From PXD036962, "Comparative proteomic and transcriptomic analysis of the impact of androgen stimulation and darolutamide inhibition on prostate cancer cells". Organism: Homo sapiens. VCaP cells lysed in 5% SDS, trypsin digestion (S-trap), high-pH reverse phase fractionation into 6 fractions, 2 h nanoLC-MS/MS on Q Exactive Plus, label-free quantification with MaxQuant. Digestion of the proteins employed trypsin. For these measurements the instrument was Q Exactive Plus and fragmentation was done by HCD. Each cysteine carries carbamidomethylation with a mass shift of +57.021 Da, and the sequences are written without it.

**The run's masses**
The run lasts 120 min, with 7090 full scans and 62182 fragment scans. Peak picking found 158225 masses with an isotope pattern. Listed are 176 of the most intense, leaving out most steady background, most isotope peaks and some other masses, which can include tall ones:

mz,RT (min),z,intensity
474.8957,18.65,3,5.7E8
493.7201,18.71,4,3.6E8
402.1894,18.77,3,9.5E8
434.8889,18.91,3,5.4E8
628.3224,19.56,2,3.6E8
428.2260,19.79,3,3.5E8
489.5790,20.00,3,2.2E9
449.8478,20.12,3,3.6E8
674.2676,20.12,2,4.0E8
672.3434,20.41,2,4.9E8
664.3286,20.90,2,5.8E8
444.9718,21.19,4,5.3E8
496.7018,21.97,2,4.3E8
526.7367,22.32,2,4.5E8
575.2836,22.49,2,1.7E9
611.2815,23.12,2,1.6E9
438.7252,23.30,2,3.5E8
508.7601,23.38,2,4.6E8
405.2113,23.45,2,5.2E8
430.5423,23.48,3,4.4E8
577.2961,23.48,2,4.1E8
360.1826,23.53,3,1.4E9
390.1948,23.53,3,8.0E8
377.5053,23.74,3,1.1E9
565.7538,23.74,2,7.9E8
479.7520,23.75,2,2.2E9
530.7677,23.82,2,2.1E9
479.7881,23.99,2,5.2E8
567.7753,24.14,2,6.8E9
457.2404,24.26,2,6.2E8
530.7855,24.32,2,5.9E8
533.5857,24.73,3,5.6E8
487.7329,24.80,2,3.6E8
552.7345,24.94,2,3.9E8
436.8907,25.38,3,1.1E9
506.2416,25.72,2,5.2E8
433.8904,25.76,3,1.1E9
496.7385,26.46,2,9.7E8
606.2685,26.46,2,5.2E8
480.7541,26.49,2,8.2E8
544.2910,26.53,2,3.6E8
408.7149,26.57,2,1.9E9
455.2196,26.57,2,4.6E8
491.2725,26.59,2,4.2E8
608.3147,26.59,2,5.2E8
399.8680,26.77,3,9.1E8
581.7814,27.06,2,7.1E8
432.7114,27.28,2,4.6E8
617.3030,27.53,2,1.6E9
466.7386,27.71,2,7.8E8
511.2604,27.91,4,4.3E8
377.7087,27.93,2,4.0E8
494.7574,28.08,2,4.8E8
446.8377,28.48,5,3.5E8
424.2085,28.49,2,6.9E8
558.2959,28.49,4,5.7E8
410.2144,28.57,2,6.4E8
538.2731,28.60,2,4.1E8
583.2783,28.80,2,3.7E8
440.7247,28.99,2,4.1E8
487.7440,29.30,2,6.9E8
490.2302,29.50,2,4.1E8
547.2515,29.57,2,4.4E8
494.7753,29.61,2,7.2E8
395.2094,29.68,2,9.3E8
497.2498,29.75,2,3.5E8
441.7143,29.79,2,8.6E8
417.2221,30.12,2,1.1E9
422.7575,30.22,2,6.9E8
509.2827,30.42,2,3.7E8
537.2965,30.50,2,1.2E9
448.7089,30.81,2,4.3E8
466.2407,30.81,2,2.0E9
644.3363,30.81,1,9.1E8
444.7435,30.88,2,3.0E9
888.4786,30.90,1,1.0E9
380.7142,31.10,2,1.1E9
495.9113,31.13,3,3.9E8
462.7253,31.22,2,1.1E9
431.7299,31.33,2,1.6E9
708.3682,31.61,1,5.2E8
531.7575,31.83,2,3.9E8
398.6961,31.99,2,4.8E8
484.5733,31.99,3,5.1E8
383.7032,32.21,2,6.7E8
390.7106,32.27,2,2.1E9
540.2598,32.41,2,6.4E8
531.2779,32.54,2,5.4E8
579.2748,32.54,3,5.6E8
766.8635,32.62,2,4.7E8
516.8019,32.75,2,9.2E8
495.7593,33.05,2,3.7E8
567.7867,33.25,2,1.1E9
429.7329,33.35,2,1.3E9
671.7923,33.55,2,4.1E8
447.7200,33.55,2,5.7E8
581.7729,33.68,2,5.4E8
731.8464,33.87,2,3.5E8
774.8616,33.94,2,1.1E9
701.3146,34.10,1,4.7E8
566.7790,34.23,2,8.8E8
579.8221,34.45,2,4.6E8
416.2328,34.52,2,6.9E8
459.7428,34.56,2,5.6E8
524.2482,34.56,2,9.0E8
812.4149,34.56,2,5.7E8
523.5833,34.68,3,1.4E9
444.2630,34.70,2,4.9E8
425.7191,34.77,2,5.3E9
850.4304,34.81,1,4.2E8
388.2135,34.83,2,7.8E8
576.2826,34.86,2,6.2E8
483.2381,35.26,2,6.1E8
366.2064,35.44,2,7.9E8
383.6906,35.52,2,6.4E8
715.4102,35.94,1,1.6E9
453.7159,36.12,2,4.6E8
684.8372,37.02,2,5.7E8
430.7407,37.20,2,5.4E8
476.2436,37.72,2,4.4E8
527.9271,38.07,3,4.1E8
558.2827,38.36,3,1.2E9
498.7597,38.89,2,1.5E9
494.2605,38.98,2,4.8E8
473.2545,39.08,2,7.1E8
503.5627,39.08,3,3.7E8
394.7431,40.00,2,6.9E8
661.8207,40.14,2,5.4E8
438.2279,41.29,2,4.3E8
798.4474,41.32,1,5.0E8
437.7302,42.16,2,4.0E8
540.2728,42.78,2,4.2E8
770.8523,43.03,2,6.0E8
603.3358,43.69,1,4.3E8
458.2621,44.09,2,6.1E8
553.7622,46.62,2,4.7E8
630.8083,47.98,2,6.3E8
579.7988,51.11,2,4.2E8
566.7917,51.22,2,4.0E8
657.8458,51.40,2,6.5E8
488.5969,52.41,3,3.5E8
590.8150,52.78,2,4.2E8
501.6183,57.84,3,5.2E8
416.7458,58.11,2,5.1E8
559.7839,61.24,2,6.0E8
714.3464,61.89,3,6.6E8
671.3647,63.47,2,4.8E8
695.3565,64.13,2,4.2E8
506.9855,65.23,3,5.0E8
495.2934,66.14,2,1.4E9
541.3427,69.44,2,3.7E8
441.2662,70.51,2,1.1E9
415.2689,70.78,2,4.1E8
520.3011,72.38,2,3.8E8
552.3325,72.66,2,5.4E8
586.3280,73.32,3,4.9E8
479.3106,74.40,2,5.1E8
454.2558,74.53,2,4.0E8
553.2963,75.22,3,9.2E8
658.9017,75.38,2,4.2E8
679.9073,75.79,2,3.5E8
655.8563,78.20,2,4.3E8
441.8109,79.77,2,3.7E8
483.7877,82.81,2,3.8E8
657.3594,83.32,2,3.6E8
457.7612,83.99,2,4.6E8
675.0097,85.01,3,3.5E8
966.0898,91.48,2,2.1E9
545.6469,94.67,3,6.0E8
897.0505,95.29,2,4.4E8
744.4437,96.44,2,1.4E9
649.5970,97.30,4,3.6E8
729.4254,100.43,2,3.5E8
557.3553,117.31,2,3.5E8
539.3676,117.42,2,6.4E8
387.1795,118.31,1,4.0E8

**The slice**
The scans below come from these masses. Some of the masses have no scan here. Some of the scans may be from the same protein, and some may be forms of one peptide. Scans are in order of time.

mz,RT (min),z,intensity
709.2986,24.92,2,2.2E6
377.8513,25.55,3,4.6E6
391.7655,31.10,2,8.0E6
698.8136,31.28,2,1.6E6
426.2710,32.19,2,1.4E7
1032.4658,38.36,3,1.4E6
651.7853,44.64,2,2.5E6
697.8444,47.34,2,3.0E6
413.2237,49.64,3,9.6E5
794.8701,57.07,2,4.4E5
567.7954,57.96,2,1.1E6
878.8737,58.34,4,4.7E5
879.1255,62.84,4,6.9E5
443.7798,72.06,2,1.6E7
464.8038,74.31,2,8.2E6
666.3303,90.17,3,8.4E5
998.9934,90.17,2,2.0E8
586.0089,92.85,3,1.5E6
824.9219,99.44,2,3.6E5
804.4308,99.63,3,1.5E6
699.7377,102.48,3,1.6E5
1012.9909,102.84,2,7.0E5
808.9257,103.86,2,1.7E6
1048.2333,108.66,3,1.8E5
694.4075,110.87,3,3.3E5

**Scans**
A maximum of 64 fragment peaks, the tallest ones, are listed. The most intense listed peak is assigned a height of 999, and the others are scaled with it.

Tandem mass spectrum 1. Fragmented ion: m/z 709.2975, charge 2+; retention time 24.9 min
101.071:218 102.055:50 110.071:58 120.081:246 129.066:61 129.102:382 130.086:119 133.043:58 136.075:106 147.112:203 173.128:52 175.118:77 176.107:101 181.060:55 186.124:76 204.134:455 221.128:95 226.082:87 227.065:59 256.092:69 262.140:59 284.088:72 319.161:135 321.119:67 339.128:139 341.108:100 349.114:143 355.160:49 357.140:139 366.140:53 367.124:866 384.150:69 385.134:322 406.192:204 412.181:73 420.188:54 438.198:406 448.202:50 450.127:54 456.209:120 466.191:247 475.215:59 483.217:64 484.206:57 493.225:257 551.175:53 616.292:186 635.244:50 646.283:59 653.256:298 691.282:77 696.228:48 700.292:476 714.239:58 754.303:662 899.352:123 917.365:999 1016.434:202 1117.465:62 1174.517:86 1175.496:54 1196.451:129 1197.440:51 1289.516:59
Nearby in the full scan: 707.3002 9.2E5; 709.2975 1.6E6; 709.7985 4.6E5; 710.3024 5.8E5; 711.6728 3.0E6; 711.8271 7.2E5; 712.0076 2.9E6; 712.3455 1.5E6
Best hit: QN[Deamidated]GTVYTCSSDGK 99%
Marked peaks: 917.365 (y(8)), 754.303 (y(7)), 700.292 (parent-H2O 2+), 204.134 (y(2)), 129.102 (y(1)-H2O), 385.134 (b(4)-NH3), 653.256 (y(6)), 493.225 (y(5)), 101.071 (a(1)), 406.192 (y(4)), 147.112 (y(1)), 1016.434 (y(9)), 319.161 (y(3)), 1196.451 (b(11)-H2O), 899.352 (y(8)-H2O), 130.086 (y(1)-NH3), 136.075 (Y immonium), 226.082 (b(2)-H2O), 186.124 (y(2)-H2O), 284.088 (b(3)-NH3), 384.150 (b(4)-H2O), 483.217 (b(5)-H2O), 227.065 (b(2)-NH3), 646.283 (b(6)-H2O), 475.215 (y(5)-H2O), 133.043 (C(cam) immonium), 484.206 (b(5)-NH3), 450.127 (internal CSSD), 1197.440 (b(11)-NH3), 635.244 (y(6)-H2O)

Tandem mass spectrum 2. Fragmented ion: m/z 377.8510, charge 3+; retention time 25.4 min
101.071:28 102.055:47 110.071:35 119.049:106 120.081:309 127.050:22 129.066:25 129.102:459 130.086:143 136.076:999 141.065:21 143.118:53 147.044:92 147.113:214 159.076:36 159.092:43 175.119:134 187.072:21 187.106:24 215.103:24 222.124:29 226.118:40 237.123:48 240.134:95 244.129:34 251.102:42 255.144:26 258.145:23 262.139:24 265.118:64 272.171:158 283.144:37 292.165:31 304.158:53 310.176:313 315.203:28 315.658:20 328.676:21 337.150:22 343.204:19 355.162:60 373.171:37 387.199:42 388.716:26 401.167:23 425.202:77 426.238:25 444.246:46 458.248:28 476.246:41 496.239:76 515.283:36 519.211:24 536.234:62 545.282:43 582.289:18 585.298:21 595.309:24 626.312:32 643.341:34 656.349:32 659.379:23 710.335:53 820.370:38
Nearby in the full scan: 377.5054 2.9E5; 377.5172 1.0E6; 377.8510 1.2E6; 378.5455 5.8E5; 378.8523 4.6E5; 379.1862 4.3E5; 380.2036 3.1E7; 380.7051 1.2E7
Best hit: YEKDVADYK selected as M+1 90%
Marked peaks: 136.076 (Y immonium), 129.102 (y(1)-H2O), 310.176 (y(2)), 147.113 (y(1)), 130.086 (y(1)-NH3), 240.134 (internal EK-H2O), 425.202 (y(3)), 496.239 (y(4)), 265.118 (a(2)), 536.234 (b(4)), 355.162 (internal EKD-H2O), 710.335 (y(6)), 102.055 (E immonium), 373.171 (internal EKD), 159.076 (internal AD-CO), 244.129 (internal KD), 292.165 (y(2)-H2O), 595.309 (y(5)), 187.106 (internal DV-CO), 519.211 (b(4)-NH3), 215.103 (internal DV), 401.167 (internal DVAD), 258.145 (internal EK), 187.072 (internal AD)

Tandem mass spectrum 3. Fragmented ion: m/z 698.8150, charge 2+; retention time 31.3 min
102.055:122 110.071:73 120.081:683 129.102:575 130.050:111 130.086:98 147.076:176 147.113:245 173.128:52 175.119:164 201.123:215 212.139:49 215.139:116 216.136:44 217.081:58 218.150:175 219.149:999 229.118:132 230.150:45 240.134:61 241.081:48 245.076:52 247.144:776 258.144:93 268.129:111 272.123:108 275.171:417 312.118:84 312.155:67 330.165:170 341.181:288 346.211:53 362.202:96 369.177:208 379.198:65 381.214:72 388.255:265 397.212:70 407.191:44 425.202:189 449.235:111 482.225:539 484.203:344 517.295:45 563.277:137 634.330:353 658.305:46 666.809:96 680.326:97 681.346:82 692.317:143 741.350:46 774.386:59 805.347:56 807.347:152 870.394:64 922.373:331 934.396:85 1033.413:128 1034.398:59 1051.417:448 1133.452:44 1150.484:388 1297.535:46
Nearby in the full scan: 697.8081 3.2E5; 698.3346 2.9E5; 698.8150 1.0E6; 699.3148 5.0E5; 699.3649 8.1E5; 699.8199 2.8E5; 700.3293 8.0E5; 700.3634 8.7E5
Best hit: VFVEDDENSSQK 99%
Marked peaks: 219.149 (a(2)), 247.144 (b(2)), 120.081 (F immonium), 129.102 (y(1)-H2O), 1051.417 (y(9)), 275.171 (y(2)), 1150.484 (y(10)), 922.373 (y(8)), 147.113 (y(1)), 201.123 (internal VE-CO), 807.347 (y(7)), 692.317 (y(6)), 563.277 (y(5)), 229.118 (internal VE), 1033.413 (y(9)-H2O), 102.055 (E immonium), 449.235 (y(4)), 130.086 (y(1)-NH3), 362.202 (y(3)), 258.144 (y(2)-NH3), 1034.398 (y(9)-NH3), 217.081 (internal ED-CO), 346.211 (b(3)), 245.076 (internal ED), 1133.452 (y(10)-NH3)

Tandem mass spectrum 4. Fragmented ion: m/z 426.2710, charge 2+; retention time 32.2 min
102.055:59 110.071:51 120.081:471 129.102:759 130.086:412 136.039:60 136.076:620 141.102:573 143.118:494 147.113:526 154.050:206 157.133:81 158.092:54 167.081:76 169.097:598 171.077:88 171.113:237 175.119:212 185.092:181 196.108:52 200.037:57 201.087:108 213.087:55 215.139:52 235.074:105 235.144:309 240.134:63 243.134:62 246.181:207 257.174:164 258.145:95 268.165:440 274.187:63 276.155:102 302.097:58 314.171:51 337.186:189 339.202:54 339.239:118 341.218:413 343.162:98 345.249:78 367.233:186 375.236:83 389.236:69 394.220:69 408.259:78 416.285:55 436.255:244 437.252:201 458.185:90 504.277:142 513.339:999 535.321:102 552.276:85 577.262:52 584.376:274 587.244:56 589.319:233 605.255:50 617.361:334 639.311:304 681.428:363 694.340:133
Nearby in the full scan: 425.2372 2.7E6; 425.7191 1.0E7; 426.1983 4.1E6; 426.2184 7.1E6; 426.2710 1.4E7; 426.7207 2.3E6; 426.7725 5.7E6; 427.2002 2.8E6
Best hit: VAPAPAVVK 99%
Marked peaks: 513.339 (y(5)), 129.102 (y(1)-H2O), 147.113 (y(1)), 143.118 (a(2)), 268.165 (b(3)), 341.218 (y(7) 2+), 130.086 (y(1)-NH3), 681.428 (y(7)), 584.376 (y(6)), 436.255 (b(5)), 171.113 (b(2)), 246.181 (y(2)), 337.186 (internal APAP), 367.233 (internal PAVV), 257.174 (y(5) 2+), 535.321 (internal PAPAVV), 408.259 (a(5)), 345.249 (y(3)), 240.134 (internal APA), 416.285 (y(4)), 339.202 (b(4))

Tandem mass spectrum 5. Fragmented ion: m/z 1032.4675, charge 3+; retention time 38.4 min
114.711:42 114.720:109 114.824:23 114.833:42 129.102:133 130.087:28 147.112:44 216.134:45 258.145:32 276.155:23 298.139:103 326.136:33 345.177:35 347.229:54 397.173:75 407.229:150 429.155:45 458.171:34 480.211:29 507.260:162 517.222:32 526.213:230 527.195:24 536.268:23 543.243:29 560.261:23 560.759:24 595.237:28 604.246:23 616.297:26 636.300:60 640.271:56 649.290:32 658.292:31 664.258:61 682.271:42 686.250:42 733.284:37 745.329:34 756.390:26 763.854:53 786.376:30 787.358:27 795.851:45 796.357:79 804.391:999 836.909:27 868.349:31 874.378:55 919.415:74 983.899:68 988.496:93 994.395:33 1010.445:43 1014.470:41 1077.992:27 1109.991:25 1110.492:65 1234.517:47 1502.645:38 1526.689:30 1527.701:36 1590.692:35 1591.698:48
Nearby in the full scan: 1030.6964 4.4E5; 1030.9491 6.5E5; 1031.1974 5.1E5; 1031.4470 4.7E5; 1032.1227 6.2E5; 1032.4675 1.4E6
Best hit: SKEGDVEEPTDDSLPTTGDAGGREPM[Oxidation]EEK selected as M+3 90%
Marked peaks: 129.102 (y(1)-H2O), 796.357 (y(15) 2+ M+1), 1110.492 (y(21) 2+ M+1), 874.378 (b(8)), 763.854 (y(15)-CH4SO 2+), 1591.698 (y(15) M+1), 1234.517 (y(11)), 216.134 (b(2)), 795.851 (y(15) 2+), 147.112 (y(1)), 1502.645 (b(14)), 345.177 (b(3)), 1590.692 (y(15)), 745.329 (b(7)), 649.290 (y(5)), 517.222 (b(5)), 258.145 (y(2)-H2O), 130.087 (y(1)-NH3), 787.358 (y(15)-NH3 2+), 1077.992 (y(21)-CH4SO 2+), 616.297 (b(6)), 1109.991 (y(21) 2+), 560.759 (y(10) 2+ M+1), 276.155 (y(2)), 560.261 (y(10) 2+)

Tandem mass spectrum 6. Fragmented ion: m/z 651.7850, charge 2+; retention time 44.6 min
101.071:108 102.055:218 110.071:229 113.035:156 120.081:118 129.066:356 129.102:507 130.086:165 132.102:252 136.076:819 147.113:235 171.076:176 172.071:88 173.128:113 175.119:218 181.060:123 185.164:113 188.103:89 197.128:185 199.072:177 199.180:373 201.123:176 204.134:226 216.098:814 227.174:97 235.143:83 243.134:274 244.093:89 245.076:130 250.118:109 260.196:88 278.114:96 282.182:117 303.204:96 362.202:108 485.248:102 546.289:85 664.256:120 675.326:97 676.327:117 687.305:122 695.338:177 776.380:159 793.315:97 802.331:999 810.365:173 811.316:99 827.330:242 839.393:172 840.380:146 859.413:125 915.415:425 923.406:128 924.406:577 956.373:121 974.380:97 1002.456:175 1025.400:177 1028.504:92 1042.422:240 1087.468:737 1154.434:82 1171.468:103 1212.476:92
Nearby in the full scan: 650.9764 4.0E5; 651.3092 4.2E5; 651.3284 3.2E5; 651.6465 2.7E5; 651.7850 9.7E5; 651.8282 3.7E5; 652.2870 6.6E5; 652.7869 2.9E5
Best hit: TNYNDRYDEI 99%
Marked peaks: 136.076 (Y immonium), 216.098 (b(2)), 1087.468 (y(8)), 924.406 (y(7)), 243.134 (y(2)-H2O), 132.102 (y(1)), 1042.422 (b(8)), 102.055 (E immonium), 199.072 (b(2)-NH3), 695.338 (y(5)), 1025.400 (b(8)-NH3), 810.365 (y(6)), 1171.468 (b(9)), 188.103 (a(2)), 1154.434 (b(9)-NH3)

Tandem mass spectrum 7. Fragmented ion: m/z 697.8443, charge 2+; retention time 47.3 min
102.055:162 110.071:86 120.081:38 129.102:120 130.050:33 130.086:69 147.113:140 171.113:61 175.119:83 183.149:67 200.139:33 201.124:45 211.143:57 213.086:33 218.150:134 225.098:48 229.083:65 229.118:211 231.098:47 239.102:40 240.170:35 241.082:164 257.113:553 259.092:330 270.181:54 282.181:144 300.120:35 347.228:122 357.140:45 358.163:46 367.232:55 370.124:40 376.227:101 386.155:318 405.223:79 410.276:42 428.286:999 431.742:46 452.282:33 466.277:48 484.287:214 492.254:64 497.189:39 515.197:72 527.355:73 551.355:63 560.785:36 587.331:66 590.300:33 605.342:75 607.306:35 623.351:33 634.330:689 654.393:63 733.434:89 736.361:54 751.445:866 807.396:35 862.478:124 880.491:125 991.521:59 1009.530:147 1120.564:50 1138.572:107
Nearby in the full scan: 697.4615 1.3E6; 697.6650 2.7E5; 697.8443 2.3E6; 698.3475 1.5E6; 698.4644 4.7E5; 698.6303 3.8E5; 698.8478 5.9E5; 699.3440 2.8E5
Best hit: [Formyl]-EVEEEPGIHSLK 85%; or something unlisted 15%
Marked peaks: 751.445 (y(7)), 257.113 (b(2)), 259.092 (internal EE), 386.155 (b(3)), 484.287 (y(4)), 229.118 (a(2)), 241.082 (internal EE-H2O), 102.055 (E immonium), 1009.530 (y(9)), 147.113 (y(1)), 880.491 (y(8)), 862.478 (y(8)-H2O), 347.228 (y(3)), 129.102 (y(1)-H2O), 1138.572 (y(10)), 376.227 (y(7) 2+), 733.434 (y(7)-H2O), 110.071 (H immonium), 405.223 (internal PGIH), 605.342 (internal PGIHSL), 515.197 (b(4)), 130.086 (y(1)-NH3), 492.254 (internal PGIHS), 654.393 (y(6)), 171.113 (internal GI), 991.521 (y(9)-H2O), 1120.564 (y(10)-H2O), 225.098 (internal HS), 466.277 (y(4)-H2O), 231.098 (internal EE-CO), 358.163 (a(3)), 431.742 (y(8)-H2O 2+), 201.124 (internal SL), 239.102 (b(2)-H2O), 497.189 (b(4)-H2O), 560.785 (y(10)-H2O 2+), 130.050 (a(1))

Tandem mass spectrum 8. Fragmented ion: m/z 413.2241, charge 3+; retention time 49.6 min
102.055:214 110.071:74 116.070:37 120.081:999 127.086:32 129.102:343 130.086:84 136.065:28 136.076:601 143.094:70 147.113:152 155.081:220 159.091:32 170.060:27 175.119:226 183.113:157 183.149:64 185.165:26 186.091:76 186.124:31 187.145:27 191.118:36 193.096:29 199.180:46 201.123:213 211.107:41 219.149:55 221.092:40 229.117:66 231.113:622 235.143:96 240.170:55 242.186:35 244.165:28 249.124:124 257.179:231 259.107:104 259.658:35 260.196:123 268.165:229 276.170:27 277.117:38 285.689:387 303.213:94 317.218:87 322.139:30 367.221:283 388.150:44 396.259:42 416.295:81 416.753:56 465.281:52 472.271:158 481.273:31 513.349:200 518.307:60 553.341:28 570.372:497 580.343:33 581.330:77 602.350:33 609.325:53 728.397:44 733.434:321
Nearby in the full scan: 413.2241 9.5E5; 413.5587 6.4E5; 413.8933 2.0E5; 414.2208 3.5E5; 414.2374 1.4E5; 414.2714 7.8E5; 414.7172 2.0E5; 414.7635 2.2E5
Best hit: EFEVYGPIKR 99%
Marked peaks: 120.081 (F immonium), 136.076 (Y immonium), 570.372 (y(5)), 285.689 (y(5) 2+), 733.434 (y(6)), 367.221 (y(6) 2+), 257.179 (y(4) 2+), 268.165 (internal GPI), 175.119 (y(1)), 155.081 (internal GP), 102.055 (a(1)), 201.123 (internal EV-CO), 513.349 (y(4)), 472.271 (y(8)-H2O 2+), 249.124 (a(2)), 259.107 (b(2)-H2O), 303.213 (y(2)), 416.295 (y(3)), 229.117 (internal EV), 416.753 (y(7) 2+), 388.150 (b(3)-H2O), 396.259 (internal GPIK), 211.107 (internal EV-H2O), 221.092 (internal YG), 277.117 (b(2)), 242.186 (internal IK), 127.086 (internal GP-CO), 481.273 (y(8) 2+), 193.096 (internal YG-CO), 553.341 (y(5)-NH3)

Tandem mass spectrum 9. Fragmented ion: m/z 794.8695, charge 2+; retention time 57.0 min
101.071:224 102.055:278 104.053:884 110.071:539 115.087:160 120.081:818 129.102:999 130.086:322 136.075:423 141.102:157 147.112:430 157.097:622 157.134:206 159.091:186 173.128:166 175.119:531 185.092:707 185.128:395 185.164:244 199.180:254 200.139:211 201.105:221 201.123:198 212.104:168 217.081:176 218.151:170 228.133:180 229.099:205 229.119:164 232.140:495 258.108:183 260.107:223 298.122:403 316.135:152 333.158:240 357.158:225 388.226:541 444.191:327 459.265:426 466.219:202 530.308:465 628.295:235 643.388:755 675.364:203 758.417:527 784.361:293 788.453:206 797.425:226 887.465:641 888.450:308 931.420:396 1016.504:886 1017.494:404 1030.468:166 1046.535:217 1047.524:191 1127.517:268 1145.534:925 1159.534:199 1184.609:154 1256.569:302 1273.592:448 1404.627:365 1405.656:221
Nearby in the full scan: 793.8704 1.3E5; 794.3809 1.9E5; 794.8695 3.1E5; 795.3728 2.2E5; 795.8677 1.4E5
Best hit: SPMQEEEDLAAGVGR 99%
Marked peaks: 1145.534 (y(11)), 1016.504 (y(10)), 104.053 (M immonium), 643.388 (y(7)), 185.092 (b(2)), 887.465 (y(9)), 157.097 (a(2)), 388.226 (y(4)), 175.119 (y(1)), 758.417 (y(8)), 232.140 (y(2)), 530.308 (y(6)), 1273.592 (y(12)), 459.265 (y(5)), 298.122 (b(3)-H2O), 185.128 (internal LA), 1404.627 (y(13)), 444.191 (b(4)), 1256.569 (y(12)-NH3), 102.055 (E immonium), 1127.517 (y(11)-H2O), 628.295 (y(12)-H2O 2+), 357.158 (internal PMQ), 101.071 (Q immonium), 260.107 (internal MQ), 201.105 (internal PM-CO), 157.134 (internal LA-CO), 229.099 (internal PM), 201.123 (internal DL-CO), 258.108 (internal QE), 228.133 (internal AGV), 229.119 (internal DL), 316.135 (b(3))

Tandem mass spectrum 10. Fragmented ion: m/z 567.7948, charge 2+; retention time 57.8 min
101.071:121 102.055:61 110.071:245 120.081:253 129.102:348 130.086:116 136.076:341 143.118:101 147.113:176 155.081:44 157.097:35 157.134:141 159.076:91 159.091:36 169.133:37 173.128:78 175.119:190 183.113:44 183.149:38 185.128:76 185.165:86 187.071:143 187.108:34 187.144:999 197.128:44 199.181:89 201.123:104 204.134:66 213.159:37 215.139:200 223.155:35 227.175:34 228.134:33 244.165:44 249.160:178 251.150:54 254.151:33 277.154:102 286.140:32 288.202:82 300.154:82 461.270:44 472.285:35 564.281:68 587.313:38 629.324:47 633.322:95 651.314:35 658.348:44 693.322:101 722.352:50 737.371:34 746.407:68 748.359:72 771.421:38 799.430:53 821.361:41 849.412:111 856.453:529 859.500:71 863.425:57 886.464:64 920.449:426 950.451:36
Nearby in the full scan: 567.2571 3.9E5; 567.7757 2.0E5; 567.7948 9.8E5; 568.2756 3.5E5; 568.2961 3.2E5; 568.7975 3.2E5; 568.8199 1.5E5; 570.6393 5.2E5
Best hit: TLGGLEM[Oxidation]ELR 99%
Marked peaks: 187.144 (a(2)), 856.453 (y(8)-CH4SO), 920.449 (y(8)), 215.139 (b(2)), 175.119 (y(1)), 693.322 (y(5)), 288.202 (y(2)), 300.154 (internal GLE), 564.281 (y(4)), 102.055 (E immonium), 863.425 (y(7)), 799.430 (y(7)-CH4SO), 629.324 (y(5)-CH4SO), 244.165 (a(3)), 197.128 (b(2)-H2O), 228.134 (internal LGG), 254.151 (b(3)-H2O)

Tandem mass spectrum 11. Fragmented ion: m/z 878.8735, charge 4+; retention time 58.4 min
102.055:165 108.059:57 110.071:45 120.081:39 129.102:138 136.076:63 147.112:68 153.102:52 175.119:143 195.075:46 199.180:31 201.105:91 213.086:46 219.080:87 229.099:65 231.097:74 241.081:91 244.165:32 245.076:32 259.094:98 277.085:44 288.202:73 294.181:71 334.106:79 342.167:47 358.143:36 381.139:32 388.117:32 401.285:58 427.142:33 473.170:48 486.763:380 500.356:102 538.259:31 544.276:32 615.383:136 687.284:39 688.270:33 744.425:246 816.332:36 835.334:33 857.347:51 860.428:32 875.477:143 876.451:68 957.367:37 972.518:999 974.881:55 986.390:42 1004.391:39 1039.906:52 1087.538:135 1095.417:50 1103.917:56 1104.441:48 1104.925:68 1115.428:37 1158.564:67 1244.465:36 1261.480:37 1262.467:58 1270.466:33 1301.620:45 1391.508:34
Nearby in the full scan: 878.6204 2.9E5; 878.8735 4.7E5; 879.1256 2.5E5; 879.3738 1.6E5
Best hit: EEADGNKMEEEEGAKGEDEEM[Oxidation]ADPMEDVIIR selected as M+1 99%
Marked peaks: 972.518 (y(8)), 486.763 (y(8) 2+), 744.425 (y(6)), 102.055 (a(1)), 175.119 (y(1)), 875.477 (y(7)), 615.383 (y(5)), 1087.538 (y(9)), 500.356 (y(4)), 259.094 (b(2)), 241.081 (b(2)-H2O), 201.105 (internal PM-CO), 219.080 (internal M[Oxidation]A), 334.106 (internal M[Oxidation]AD), 231.097 (a(2)), 288.202 (y(2)), 1158.564 (y(10)), 229.099 (internal PM), 1262.467 (b(11)), 401.285 (y(3)), 1103.917 (b(20) 2+), 974.881 (b(18) 2+), 857.347 (b(8)-H2O), 1095.417 (b(20)-NH3 2+), 473.170 (internal DPME), 213.086 (internal DP), 277.085 (internal EM[Oxidation]), 986.390 (b(9)-H2O), 1004.391 (b(9)), 1261.480 (b(23)-H2O 2+), 1115.428 (b(10)-H2O), 358.143 (internal PME), 1244.465 (b(11)-H2O), 1391.508 (b(12)), 427.142 (b(4)-H2O), 1270.466 (b(23) 2+), 544.276 (y(9) 2+), 245.076 (internal ED)

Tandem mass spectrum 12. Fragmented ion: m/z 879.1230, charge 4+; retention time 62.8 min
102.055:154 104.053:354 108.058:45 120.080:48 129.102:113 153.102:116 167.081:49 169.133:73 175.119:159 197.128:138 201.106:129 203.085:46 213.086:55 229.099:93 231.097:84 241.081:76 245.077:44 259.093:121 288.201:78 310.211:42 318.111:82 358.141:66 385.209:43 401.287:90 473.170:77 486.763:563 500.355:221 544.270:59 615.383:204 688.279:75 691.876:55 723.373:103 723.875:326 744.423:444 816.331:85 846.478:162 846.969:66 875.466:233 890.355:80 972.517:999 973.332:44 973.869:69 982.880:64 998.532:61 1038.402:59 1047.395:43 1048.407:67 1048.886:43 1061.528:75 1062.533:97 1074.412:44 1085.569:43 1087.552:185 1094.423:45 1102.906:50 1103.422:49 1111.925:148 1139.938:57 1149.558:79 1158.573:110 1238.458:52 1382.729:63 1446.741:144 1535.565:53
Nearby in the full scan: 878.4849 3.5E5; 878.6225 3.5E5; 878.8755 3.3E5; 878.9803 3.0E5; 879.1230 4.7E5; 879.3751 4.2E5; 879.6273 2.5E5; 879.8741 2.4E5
Best hit: EEADGNKM[Oxidation]EEEEGAKGEDEEMADPMEDVIIR selected as M+2 98%
Marked peaks: 972.517 (y(8)), 486.763 (y(8) 2+), 744.423 (y(6)), 104.053 (M immonium), 875.466 (y(7)), 500.355 (y(4)), 615.383 (y(5)), 1087.552 (y(9)), 175.119 (y(1)), 102.055 (a(1)), 1111.925 (b(20) 2+), 201.106 (internal PM-CO), 259.093 (b(2)), 1158.573 (y(10)), 229.099 (internal PM), 401.287 (y(3)), 231.097 (a(2)), 318.111 (internal MAD), 288.201 (y(2)), 473.170 (internal DPME), 241.081 (b(2)-H2O), 973.869 (b(18)-H2O 2+), 358.141 (internal PME), 982.880 (b(18) 2+), 544.270 (y(9) 2+), 1038.402 (b(19)-H2O 2+), 213.086 (internal DP), 1535.565 (b(14)), 1102.906 (b(20)-H2O 2+), 1103.422 (b(20)-NH3 2+), 203.085 (internal MA), 245.077 (internal ED), 1047.395 (b(19) 2+)

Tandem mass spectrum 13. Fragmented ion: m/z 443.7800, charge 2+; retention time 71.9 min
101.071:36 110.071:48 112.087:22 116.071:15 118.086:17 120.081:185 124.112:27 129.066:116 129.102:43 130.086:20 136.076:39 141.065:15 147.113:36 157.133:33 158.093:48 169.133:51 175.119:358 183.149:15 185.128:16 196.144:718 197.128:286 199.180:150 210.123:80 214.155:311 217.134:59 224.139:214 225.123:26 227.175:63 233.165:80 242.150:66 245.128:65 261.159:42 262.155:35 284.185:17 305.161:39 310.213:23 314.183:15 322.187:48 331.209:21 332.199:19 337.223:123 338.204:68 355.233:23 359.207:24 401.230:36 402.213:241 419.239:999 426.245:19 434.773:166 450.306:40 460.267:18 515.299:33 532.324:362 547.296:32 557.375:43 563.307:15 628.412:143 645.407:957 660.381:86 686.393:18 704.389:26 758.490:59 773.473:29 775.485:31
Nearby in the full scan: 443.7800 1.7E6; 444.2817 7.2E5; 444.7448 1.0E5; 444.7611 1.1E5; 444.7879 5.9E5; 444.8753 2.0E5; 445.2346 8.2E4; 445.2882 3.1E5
Best hit: QILLPFR 99%
Marked peaks: 419.239 (y(3)), 645.407 (y(5)), 532.324 (y(4)), 175.119 (y(1)), 214.155 (a(2)), 402.213 (y(3)-NH3), 224.139 (b(2)-H2O), 120.081 (F immonium), 434.773 (parent-H2O 2+), 199.180 (internal IL-CO), 337.223 (b(3)-H2O), 338.204 (b(3)-NH3), 242.150 (b(2)), 245.128 (internal PF), 227.175 (internal IL), 758.490 (y(6)), 217.134 (internal PF-CO), 322.187 (y(2)), 158.093 (y(1)-NH3), 450.306 (b(4)-H2O), 305.161 (y(2)-NH3), 401.230 (y(3)-H2O), 101.071 (a(1)), 515.299 (y(4)-NH3), 225.123 (b(2)-NH3), 355.233 (b(3)), 112.087 (R-NH3 immonium)

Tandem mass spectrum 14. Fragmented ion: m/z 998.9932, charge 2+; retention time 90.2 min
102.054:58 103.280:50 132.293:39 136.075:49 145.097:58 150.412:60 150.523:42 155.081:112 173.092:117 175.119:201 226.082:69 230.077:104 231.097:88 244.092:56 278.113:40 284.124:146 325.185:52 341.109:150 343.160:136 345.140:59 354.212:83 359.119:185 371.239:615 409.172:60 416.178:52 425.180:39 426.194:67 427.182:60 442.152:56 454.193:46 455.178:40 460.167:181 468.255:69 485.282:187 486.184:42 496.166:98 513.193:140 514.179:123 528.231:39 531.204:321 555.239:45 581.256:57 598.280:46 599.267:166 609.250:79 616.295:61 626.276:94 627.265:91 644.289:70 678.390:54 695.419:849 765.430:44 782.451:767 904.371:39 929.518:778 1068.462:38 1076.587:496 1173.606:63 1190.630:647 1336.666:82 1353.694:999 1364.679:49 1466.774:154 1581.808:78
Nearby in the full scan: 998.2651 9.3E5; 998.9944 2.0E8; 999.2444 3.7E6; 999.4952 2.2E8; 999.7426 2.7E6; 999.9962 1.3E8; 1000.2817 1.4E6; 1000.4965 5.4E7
Best hit: ATENDIYNFFSPLNPVR 99%
Marked peaks: 1353.694 (y(11)), 695.419 (y(6)), 929.518 (y(8)), 782.451 (y(7)), 1190.630 (y(10)), 371.239 (y(3)), 1076.587 (y(9)), 531.204 (b(5)), 175.119 (y(1)), 485.282 (y(4)), 359.119 (internal END), 460.167 (internal TEND), 1466.774 (y(12)), 341.109 (internal END-H2O), 284.124 (b(3)-H2O), 513.193 (b(5)-H2O), 343.160 (internal NDI), 514.179 (b(5)-NH3), 173.092 (b(2)), 155.081 (b(2)-H2O), 230.077 (internal ND), 626.276 (b(6)-H2O), 627.265 (b(6)-NH3), 231.097 (internal TE), 354.212 (y(3)-NH3), 1336.666 (y(11)-NH3), 1581.808 (y(13)), 644.289 (b(6)), 226.082 (internal EN-H2O), 468.255 (y(4)-NH3), 1173.606 (y(10)-NH3), 616.295 (a(6)), 345.140 (internal TEN), 145.097 (a(2)), 102.054 (E immonium), 244.092 (internal EN), 678.390 (y(6)-NH3), 325.185 (internal PLN), 416.178 (b(4)), 136.075 (Y immonium), 765.430 (y(7)-NH3), 278.113 (internal YN), 425.180 (internal YNF), 904.371 (b(8)-NH3), 1068.462 (b(9))

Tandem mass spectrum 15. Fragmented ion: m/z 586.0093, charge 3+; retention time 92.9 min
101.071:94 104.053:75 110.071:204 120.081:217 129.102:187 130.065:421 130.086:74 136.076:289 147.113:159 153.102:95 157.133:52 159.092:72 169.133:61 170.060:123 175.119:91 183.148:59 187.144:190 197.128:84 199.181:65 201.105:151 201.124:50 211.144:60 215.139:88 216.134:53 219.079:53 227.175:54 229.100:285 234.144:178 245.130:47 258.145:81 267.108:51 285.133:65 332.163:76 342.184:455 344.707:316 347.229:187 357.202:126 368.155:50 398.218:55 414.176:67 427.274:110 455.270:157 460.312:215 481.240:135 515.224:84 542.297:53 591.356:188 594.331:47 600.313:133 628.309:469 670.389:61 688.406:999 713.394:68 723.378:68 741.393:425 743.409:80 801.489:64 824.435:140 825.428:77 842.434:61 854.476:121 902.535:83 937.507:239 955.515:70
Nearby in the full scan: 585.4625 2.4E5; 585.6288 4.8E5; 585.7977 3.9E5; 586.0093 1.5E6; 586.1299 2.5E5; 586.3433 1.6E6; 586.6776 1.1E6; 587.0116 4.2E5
Best hit: LTEHFIITLPMLLSK 99%
Marked peaks: 688.406 (y(6)), 628.309 (b(5)), 342.184 (internal LPM), 741.393 (b(6)), 344.707 (y(6) 2+), 229.100 (internal PM), 937.507 (b(8)-H2O), 120.081 (F immonium), 460.312 (y(4)), 110.071 (H immonium), 187.144 (a(2)), 591.356 (y(5)), 347.229 (y(3)), 129.102 (y(1)-H2O), 234.144 (y(2)), 147.113 (y(1)), 455.270 (internal LPML), 201.105 (internal PM-CO), 481.240 (b(4)), 600.313 (a(5)), 854.476 (b(7)), 215.139 (b(2)), 197.128 (b(2)-H2O), 515.224 (internal TEHF), 902.535 (y(8)), 104.053 (M immonium), 130.086 (y(1)-NH3), 723.378 (b(6)-H2O), 713.394 (a(6)), 414.176 (internal EHF), 285.133 (internal HF), 199.181 (internal II-CO), 801.489 (y(7)), 670.389 (y(6)-H2O), 211.144 (internal LP), 183.148 (internal LP-CO), 398.218 (internal HFI), 227.175 (internal II), 216.134 (y(2)-H2O), 542.297 (internal PMLLS), 267.108 (internal EH), 368.155 (internal TEH), 201.124 (internal LS), 245.130 (internal ML)

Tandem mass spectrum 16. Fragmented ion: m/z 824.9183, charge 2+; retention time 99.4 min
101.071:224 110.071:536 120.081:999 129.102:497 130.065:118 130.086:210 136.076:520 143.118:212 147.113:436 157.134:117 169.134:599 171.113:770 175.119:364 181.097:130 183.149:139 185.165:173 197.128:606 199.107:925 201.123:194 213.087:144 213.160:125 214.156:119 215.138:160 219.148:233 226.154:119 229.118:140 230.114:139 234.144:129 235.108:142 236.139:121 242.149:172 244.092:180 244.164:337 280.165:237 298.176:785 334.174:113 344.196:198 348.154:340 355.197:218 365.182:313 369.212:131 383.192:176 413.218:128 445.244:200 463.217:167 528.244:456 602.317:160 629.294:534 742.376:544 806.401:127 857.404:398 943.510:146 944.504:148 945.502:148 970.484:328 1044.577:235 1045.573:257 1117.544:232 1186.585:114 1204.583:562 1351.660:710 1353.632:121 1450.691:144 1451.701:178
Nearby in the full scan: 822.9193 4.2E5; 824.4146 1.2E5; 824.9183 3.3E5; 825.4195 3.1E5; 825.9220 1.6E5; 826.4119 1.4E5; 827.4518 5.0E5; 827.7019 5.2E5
Best hit: TPVFSFLDLTYW[Dioxidation]K 90%
Marked peaks: 120.081 (F immonium), 199.107 (b(2)), 298.176 (b(3)), 171.113 (a(2)), 1351.660 (y(10)), 197.128 (internal PV), 169.134 (internal PV-CO), 1204.583 (y(9)), 742.376 (y(5)), 629.294 (y(4)), 136.076 (Y immonium), 129.102 (y(1)-H2O), 528.244 (y(3)), 147.113 (y(1)), 857.404 (y(6)), 348.154 (y(2)-NH3), 970.484 (y(7)), 365.182 (y(2)), 280.165 (b(3)-H2O), 130.086 (y(1)-NH3), 445.244 (b(4)), 344.196 (internal PVF), 201.123 (internal LD-CO), 463.217 (internal SFLD), 215.138 (internal LT), 235.108 (internal FS), 229.118 (internal LD), 181.097 (b(2)-H2O), 1186.585 (y(9)-H2O), 334.174 (internal VFS)

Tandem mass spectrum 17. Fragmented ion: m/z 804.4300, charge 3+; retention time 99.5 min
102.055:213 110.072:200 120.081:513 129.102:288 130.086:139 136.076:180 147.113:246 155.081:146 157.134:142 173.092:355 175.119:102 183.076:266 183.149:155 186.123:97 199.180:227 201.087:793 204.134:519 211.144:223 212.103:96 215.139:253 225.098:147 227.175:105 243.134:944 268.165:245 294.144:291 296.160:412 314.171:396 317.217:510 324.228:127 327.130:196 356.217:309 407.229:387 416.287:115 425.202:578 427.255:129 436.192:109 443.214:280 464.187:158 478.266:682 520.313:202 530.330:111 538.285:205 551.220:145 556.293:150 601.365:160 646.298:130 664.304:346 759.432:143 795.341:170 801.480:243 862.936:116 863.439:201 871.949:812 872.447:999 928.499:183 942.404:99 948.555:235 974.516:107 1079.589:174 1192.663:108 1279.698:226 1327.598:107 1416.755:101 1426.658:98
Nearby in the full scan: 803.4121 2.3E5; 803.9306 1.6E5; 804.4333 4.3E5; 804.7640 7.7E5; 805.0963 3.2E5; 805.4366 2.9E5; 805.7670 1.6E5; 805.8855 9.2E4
Best hit: EALELIPNDHSLMFSLANVLGK 99%
Marked peaks: 872.447 (y(16) 2+ M+1), 243.134 (internal LE), 871.949 (y(16) 2+), 201.087 (b(2)), 425.202 (b(4)-H2O), 204.134 (y(2)), 120.081 (F immonium), 317.217 (y(3)), 296.160 (b(3)-H2O), 314.171 (b(3)), 173.092 (a(2)), 664.304 (internal PNDHSL), 356.217 (internal LEL), 129.102 (y(1)-H2O), 443.214 (b(4)), 183.076 (b(2)-H2O), 215.139 (internal LE-CO), 147.113 (y(1)), 801.480 (y(8)), 948.555 (y(9)), 199.180 (internal LI-CO), 1279.698 (y(12)), 211.144 (internal IP), 102.055 (a(1)), 538.285 (b(5)-H2O), 863.439 (b(8)-NH3), 110.072 (H immonium), 327.130 (internal PND), 928.499 (y(17) 2+), 1079.589 (y(10)), 601.365 (y(6)), 464.187 (internal PNDH), 183.149 (internal IP-CO), 556.293 (b(5)), 225.098 (internal HS), 551.220 (internal PNDHS), 130.086 (y(1)-NH3), 427.255 (internal ALEL), 324.228 (internal LIP), 862.936 (y(16)-H2O 2+), 416.287 (y(4)), 530.330 (y(5)), 1192.663 (y(11)), 227.175 (internal LI), 1416.755 (y(13)), 186.123 (y(2)-H2O), 212.103 (internal PN)

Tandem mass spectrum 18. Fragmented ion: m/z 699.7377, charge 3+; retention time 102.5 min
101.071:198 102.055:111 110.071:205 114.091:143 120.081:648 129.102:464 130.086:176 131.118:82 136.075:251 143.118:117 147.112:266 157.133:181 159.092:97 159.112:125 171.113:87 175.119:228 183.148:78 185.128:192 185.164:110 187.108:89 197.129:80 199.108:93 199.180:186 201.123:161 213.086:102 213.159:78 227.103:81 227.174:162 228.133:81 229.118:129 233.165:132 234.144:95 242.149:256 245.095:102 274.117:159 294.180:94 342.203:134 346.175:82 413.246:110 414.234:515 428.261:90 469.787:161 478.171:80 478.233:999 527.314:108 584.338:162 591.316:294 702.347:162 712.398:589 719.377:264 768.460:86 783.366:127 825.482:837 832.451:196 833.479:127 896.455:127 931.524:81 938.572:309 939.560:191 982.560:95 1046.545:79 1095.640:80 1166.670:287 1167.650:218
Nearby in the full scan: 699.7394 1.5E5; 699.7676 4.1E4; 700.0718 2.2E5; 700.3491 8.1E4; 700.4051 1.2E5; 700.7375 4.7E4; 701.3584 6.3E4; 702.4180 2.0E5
Best hit: KALEAAQIIIDVLQLPM[Oxidation]SK 99%
Marked peaks: 478.233 (y(4)), 825.482 (b(8)), 712.398 (b(7)), 414.234 (y(4)-CH4SO), 129.102 (y(1)-H2O), 938.572 (b(9)), 591.316 (y(5)), 1166.670 (b(11)), 147.112 (y(1)), 719.377 (y(6)), 242.149 (internal QI), 101.071 (Q immonium), 832.451 (y(7)), 185.128 (internal AL), 199.180 (internal II-CO), 157.133 (internal AL-CO), 130.086 (y(1)-NH3), 227.174 (internal II), 584.338 (b(6)), 702.347 (y(6)-NH3), 201.123 (internal ID-CO), 469.787 (b(9) 2+), 342.203 (internal IID), 229.118 (internal ID), 102.055 (E immonium), 413.246 (b(8) 2+), 185.164 (internal VL-CO), 527.314 (y(5)-CH4SO), 245.095 (internal PM[Oxidation]), 982.560 (y(9)-CH4SO), 234.144 (y(2)), 768.460 (y(7)-CH4SO), 931.524 (y(8)), 1095.640 (y(10)-CH4SO), 1046.545 (y(9)), 213.159 (internal VL)

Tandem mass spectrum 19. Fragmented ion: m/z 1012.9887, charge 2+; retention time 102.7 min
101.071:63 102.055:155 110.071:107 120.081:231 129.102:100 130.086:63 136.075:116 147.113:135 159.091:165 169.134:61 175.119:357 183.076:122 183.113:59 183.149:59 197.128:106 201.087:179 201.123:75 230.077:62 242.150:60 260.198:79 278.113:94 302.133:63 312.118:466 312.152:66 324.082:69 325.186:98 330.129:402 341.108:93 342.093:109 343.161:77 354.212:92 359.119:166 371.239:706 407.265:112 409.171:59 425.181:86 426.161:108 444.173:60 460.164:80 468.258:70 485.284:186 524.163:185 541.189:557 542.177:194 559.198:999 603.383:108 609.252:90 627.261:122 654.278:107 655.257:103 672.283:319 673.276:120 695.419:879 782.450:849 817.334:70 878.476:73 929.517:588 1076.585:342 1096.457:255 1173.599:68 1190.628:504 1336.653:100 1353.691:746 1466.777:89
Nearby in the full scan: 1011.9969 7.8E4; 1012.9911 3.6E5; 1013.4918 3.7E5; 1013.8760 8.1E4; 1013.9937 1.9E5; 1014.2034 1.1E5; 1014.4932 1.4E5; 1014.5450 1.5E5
Best hit: [Formyl]-ATENDIYNFFSPLNPVR 45%; or AT[Formyl]ENDIYNFFSPLNPVR 25%; or something unlisted 30%
The site of the modification is ambiguous.
Marked peaks, taking the likeliest candidate: 559.198 (b(5)), 695.419 (y(6)), 782.450 (y(7)), 1353.691 (y(11)), 371.239 (y(3)), 929.517 (y(8)), 541.189 (b(5)-H2O), 1190.628 (y(10)), 312.118 (b(3)-H2O), 330.129 (b(3)), 175.119 (y(1)), 1076.585 (y(9)), 672.283 (b(6)), 1096.457 (b(9)), 120.081 (F immonium), 542.177 (b(5)-NH3), 485.284 (y(4)), 201.087 (b(2)), 359.119 (internal END), 102.055 (E immonium), 183.076 (b(2)-H2O), 136.075 (Y immonium), 426.161 (b(4)-H2O), 197.128 (internal PV), 655.257 (b(6)-NH3), 325.186 (internal PLN), 278.113 (internal YN), 341.108 (internal END-H2O), 354.212 (y(3)-NH3), 1466.777 (y(12)), 425.181 (internal YNF), 460.164 (internal TEND), 343.161 (internal NDI), 817.334 (b(7)-H2O), 468.258 (y(4)-NH3), 1173.599 (y(10)-NH3), 302.133 (a(3)), 230.077 (internal ND), 169.134 (internal PV-CO), 444.173 (b(4))

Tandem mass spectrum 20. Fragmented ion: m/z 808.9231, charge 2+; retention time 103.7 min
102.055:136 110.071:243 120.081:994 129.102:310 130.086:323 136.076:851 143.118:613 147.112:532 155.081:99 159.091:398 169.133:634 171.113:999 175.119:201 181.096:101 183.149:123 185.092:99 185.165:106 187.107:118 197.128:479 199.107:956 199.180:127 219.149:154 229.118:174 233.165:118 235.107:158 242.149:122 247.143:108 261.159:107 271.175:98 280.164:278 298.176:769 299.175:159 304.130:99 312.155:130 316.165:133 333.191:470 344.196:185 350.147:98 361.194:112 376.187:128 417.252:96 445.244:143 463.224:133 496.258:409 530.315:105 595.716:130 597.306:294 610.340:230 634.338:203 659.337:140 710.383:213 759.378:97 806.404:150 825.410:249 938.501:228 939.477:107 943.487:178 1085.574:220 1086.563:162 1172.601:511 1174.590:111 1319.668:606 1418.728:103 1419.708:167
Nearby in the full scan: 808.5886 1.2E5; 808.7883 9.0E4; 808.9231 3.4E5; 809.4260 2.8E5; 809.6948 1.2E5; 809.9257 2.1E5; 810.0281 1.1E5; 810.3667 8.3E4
Against scan 16, this peptide measures about 31.99 Da lighter. Recurring here: that scan's b(2), b(3), b(4) and y(1). Moved by the same mass: that scan's y(2) to 333.191, y(3) to 496.258, y(4) to 597.306, y(5) to 710.383, y(6) to 825.410.
Best hit: TPVFSFLDLTYWK 99%
Marked peaks: 171.113 (a(2)), 120.081 (F immonium), 199.107 (b(2)), 136.076 (Y immonium), 298.176 (b(3)), 169.133 (internal PV-CO), 1319.668 (y(10)), 147.112 (y(1)), 1172.601 (y(9)), 197.128 (internal PV), 333.191 (y(2)), 496.258 (y(3)), 159.091 (W immonium), 130.086 (y(1)-NH3), 129.102 (y(1)-H2O), 597.306 (y(4)), 280.164 (b(3)-H2O), 825.410 (y(6)), 938.501 (y(7)), 1085.574 (y(8)), 710.383 (y(5)), 344.196 (internal PVF), 229.118 (internal LD), 235.107 (internal FS), 219.149 (internal VF-CO), 445.244 (b(4)), 316.165 (y(2)-NH3), 376.187 (internal FLD), 233.165 (internal FL-CO), 247.143 (internal VF), 261.159 (internal FL), 1418.728 (y(11)), 181.096 (b(2)-H2O), 350.147 (internal YW), 417.252 (a(4))

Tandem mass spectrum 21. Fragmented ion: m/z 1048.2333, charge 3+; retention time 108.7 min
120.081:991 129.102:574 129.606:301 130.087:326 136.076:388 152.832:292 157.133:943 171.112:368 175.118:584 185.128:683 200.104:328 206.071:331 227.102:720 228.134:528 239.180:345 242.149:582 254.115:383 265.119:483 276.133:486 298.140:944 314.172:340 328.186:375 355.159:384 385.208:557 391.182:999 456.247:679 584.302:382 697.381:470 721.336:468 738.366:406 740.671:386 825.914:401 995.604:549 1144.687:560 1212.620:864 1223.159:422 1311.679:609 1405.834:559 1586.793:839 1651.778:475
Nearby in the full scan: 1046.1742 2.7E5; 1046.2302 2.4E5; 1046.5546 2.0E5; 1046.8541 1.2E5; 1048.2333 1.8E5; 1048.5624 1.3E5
Best hit: ALEAAQIIIDVLQLPM[Oxidation]SKEELVEESQTK selected as M+1 90%
Marked peaks: 157.133 (a(2)), 1586.793 (y(14)-CH4SO), 185.128 (b(2)), 456.247 (b(5)), 129.102 (y(1)-H2O), 385.208 (b(4)), 697.381 (b(7)), 721.336 (y(6)), 1223.159 (y(21) 2+), 825.914 (y(14) 2+), 584.302 (b(6)), 328.186 (internal IDV), 314.172 (b(3)), 130.087 (y(1)-NH3)

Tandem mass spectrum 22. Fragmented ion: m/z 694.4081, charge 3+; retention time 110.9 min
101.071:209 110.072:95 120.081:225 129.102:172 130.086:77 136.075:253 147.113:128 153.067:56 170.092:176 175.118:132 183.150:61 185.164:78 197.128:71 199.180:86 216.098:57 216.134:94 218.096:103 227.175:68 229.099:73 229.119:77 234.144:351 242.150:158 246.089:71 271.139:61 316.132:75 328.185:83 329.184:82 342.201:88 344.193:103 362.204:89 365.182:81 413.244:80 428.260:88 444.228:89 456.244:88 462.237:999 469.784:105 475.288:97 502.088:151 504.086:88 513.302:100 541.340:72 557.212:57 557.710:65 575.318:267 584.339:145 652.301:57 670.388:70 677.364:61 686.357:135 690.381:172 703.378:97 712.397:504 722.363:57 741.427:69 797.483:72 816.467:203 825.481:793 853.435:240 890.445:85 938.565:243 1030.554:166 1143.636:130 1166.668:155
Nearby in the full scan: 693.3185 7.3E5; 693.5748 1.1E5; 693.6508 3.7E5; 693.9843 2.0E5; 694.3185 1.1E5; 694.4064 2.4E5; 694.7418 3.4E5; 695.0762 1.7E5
Against scan 18, the neutral mass is about 15.99 Da lighter. Recurring here: scan 18's b(7), b(8), b(8) 2+, b(9), b(9) 2+, b(11), y(1) and y(2). Moved by the same mass: scan 18's y(4) to 462.237, y(5) to 575.318, y(6) to 703.378, y(7) to 816.467, y(9) to 1030.554.
Best hit: KALEAAQIIIDVLQLPMSK 99%
Marked peaks: 462.237 (y(4)), 825.481 (b(8)), 712.397 (b(7)), 234.144 (y(2)), 575.318 (y(5)), 938.565 (b(9)), 101.071 (Q immonium), 816.467 (y(7)), 129.102 (y(1)-H2O), 1030.554 (y(9)), 242.150 (internal QI), 1166.668 (b(11)), 584.339 (b(6)), 686.357 (y(6)-NH3), 1143.636 (y(10)), 147.113 (y(1)), 469.784 (b(9) 2+), 513.302 (b(5)), 703.378 (y(6)), 216.134 (y(2)-H2O), 444.228 (y(4)-H2O), 456.244 (internal DVLQ), 342.201 (internal IID), 199.180 (internal II-CO), 328.185 (internal IDV), 365.182 (y(3)), 413.244 (b(8) 2+), 229.119 (internal ID), 130.086 (y(1)-NH3), 316.132 (internal PMS), 229.099 (internal PM), 797.483 (a(8)), 227.175 (internal II), 271.139 (internal AAQ)

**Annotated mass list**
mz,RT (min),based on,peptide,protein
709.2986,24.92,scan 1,QN[Deamidated]GTVYTCSSDGK,GTF3C4
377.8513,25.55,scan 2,YEKDVADYK selected as M+1,-
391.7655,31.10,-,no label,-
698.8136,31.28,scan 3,VFVEDDENSSQK,ZBTB21
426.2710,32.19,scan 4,VAPAPAVVK,RPL7A
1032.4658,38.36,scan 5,SKEGDVEEPTDDSLPTTGDAGGREPM[Oxidation]EEK selected as M+3,GTF3C4
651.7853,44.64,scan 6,TNYNDRYDEI,RPL7A
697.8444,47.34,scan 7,[Formyl]-EVEEEPGIHSLK,HYOU1
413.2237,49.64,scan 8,EFEVYGPIKR,SNRNP70
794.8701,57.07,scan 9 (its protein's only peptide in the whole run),SPMQEEEDLAAGVGR,BAP1 (rests on one peptide)
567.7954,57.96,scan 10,TLGGLEM[Oxidation]ELR,HYOU1
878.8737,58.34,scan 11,EEADGNKMEEEEGAKGEDEEM[Oxidation]ADPMEDVIIR selected as M+1,RRP12
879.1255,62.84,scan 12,EEADGNKM[Oxidation]EEEEGAKGEDEEMADPMEDVIIR selected as M+2,RRP12
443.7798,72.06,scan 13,QILLPFR,OGDH (or a close relative)
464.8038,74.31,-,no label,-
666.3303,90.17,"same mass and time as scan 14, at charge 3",ATENDIYNFFSPLNPVR,HNRNPF (or a close relative)
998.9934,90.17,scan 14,ATENDIYNFFSPLNPVR,HNRNPF (or a close relative)
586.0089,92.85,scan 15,LTEHFIITLPMLLSK,STAG1
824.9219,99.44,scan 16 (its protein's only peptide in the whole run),TPVFSFLDLTYW[Dioxidation]K,SINHCAF (rests on one peptide)
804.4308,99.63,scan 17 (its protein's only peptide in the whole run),EALELIPNDHSLMFSLANVLGK,TMTC4 (rests on one peptide)
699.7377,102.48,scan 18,KALEAAQIIIDVLQLPM[Oxidation]SK,PUDP
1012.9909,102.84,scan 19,[Formyl]-ATENDIYNFFSPLNPVR (only a guess),"HNRNPF (or a close relative), if the peptide is right"
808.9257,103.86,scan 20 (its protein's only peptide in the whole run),TPVFSFLDLTYWK,SINHCAF (rests on one peptide)
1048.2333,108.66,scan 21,ALEAAQIIIDVLQLPM[Oxidation]SKEELVEESQTK selected as M+1,PUDP
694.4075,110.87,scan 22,KALEAAQIIIDVLQLPMSK,PUDP

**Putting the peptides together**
- Scans 1 and 5: 2 peptides of General transcription factor 3C polypeptide 4 (GTF3C4, Q9UKN8). These scans cover residues 434-446 and 640-668 of its 822 residues.
- Scans 4 and 6: 2 peptides of Large ribosomal subunit protein eL8 (RPL7A, P62424). These scans cover residues 12-20 and 224-233 of its 266 residues.
- Scans 7 and 10: 2 peptides of Hypoxia up-regulated protein 1 (HYOU1, Q9Y4L1). These scans cover residues 269-278 and 452-463 of its 999 residues.
- Scans 18, 21 and 22: 2 peptides of Pseudouridine-5'-phosphatase (PUDP, Q08623). These scans cover residues 53-81 of its 228 residues.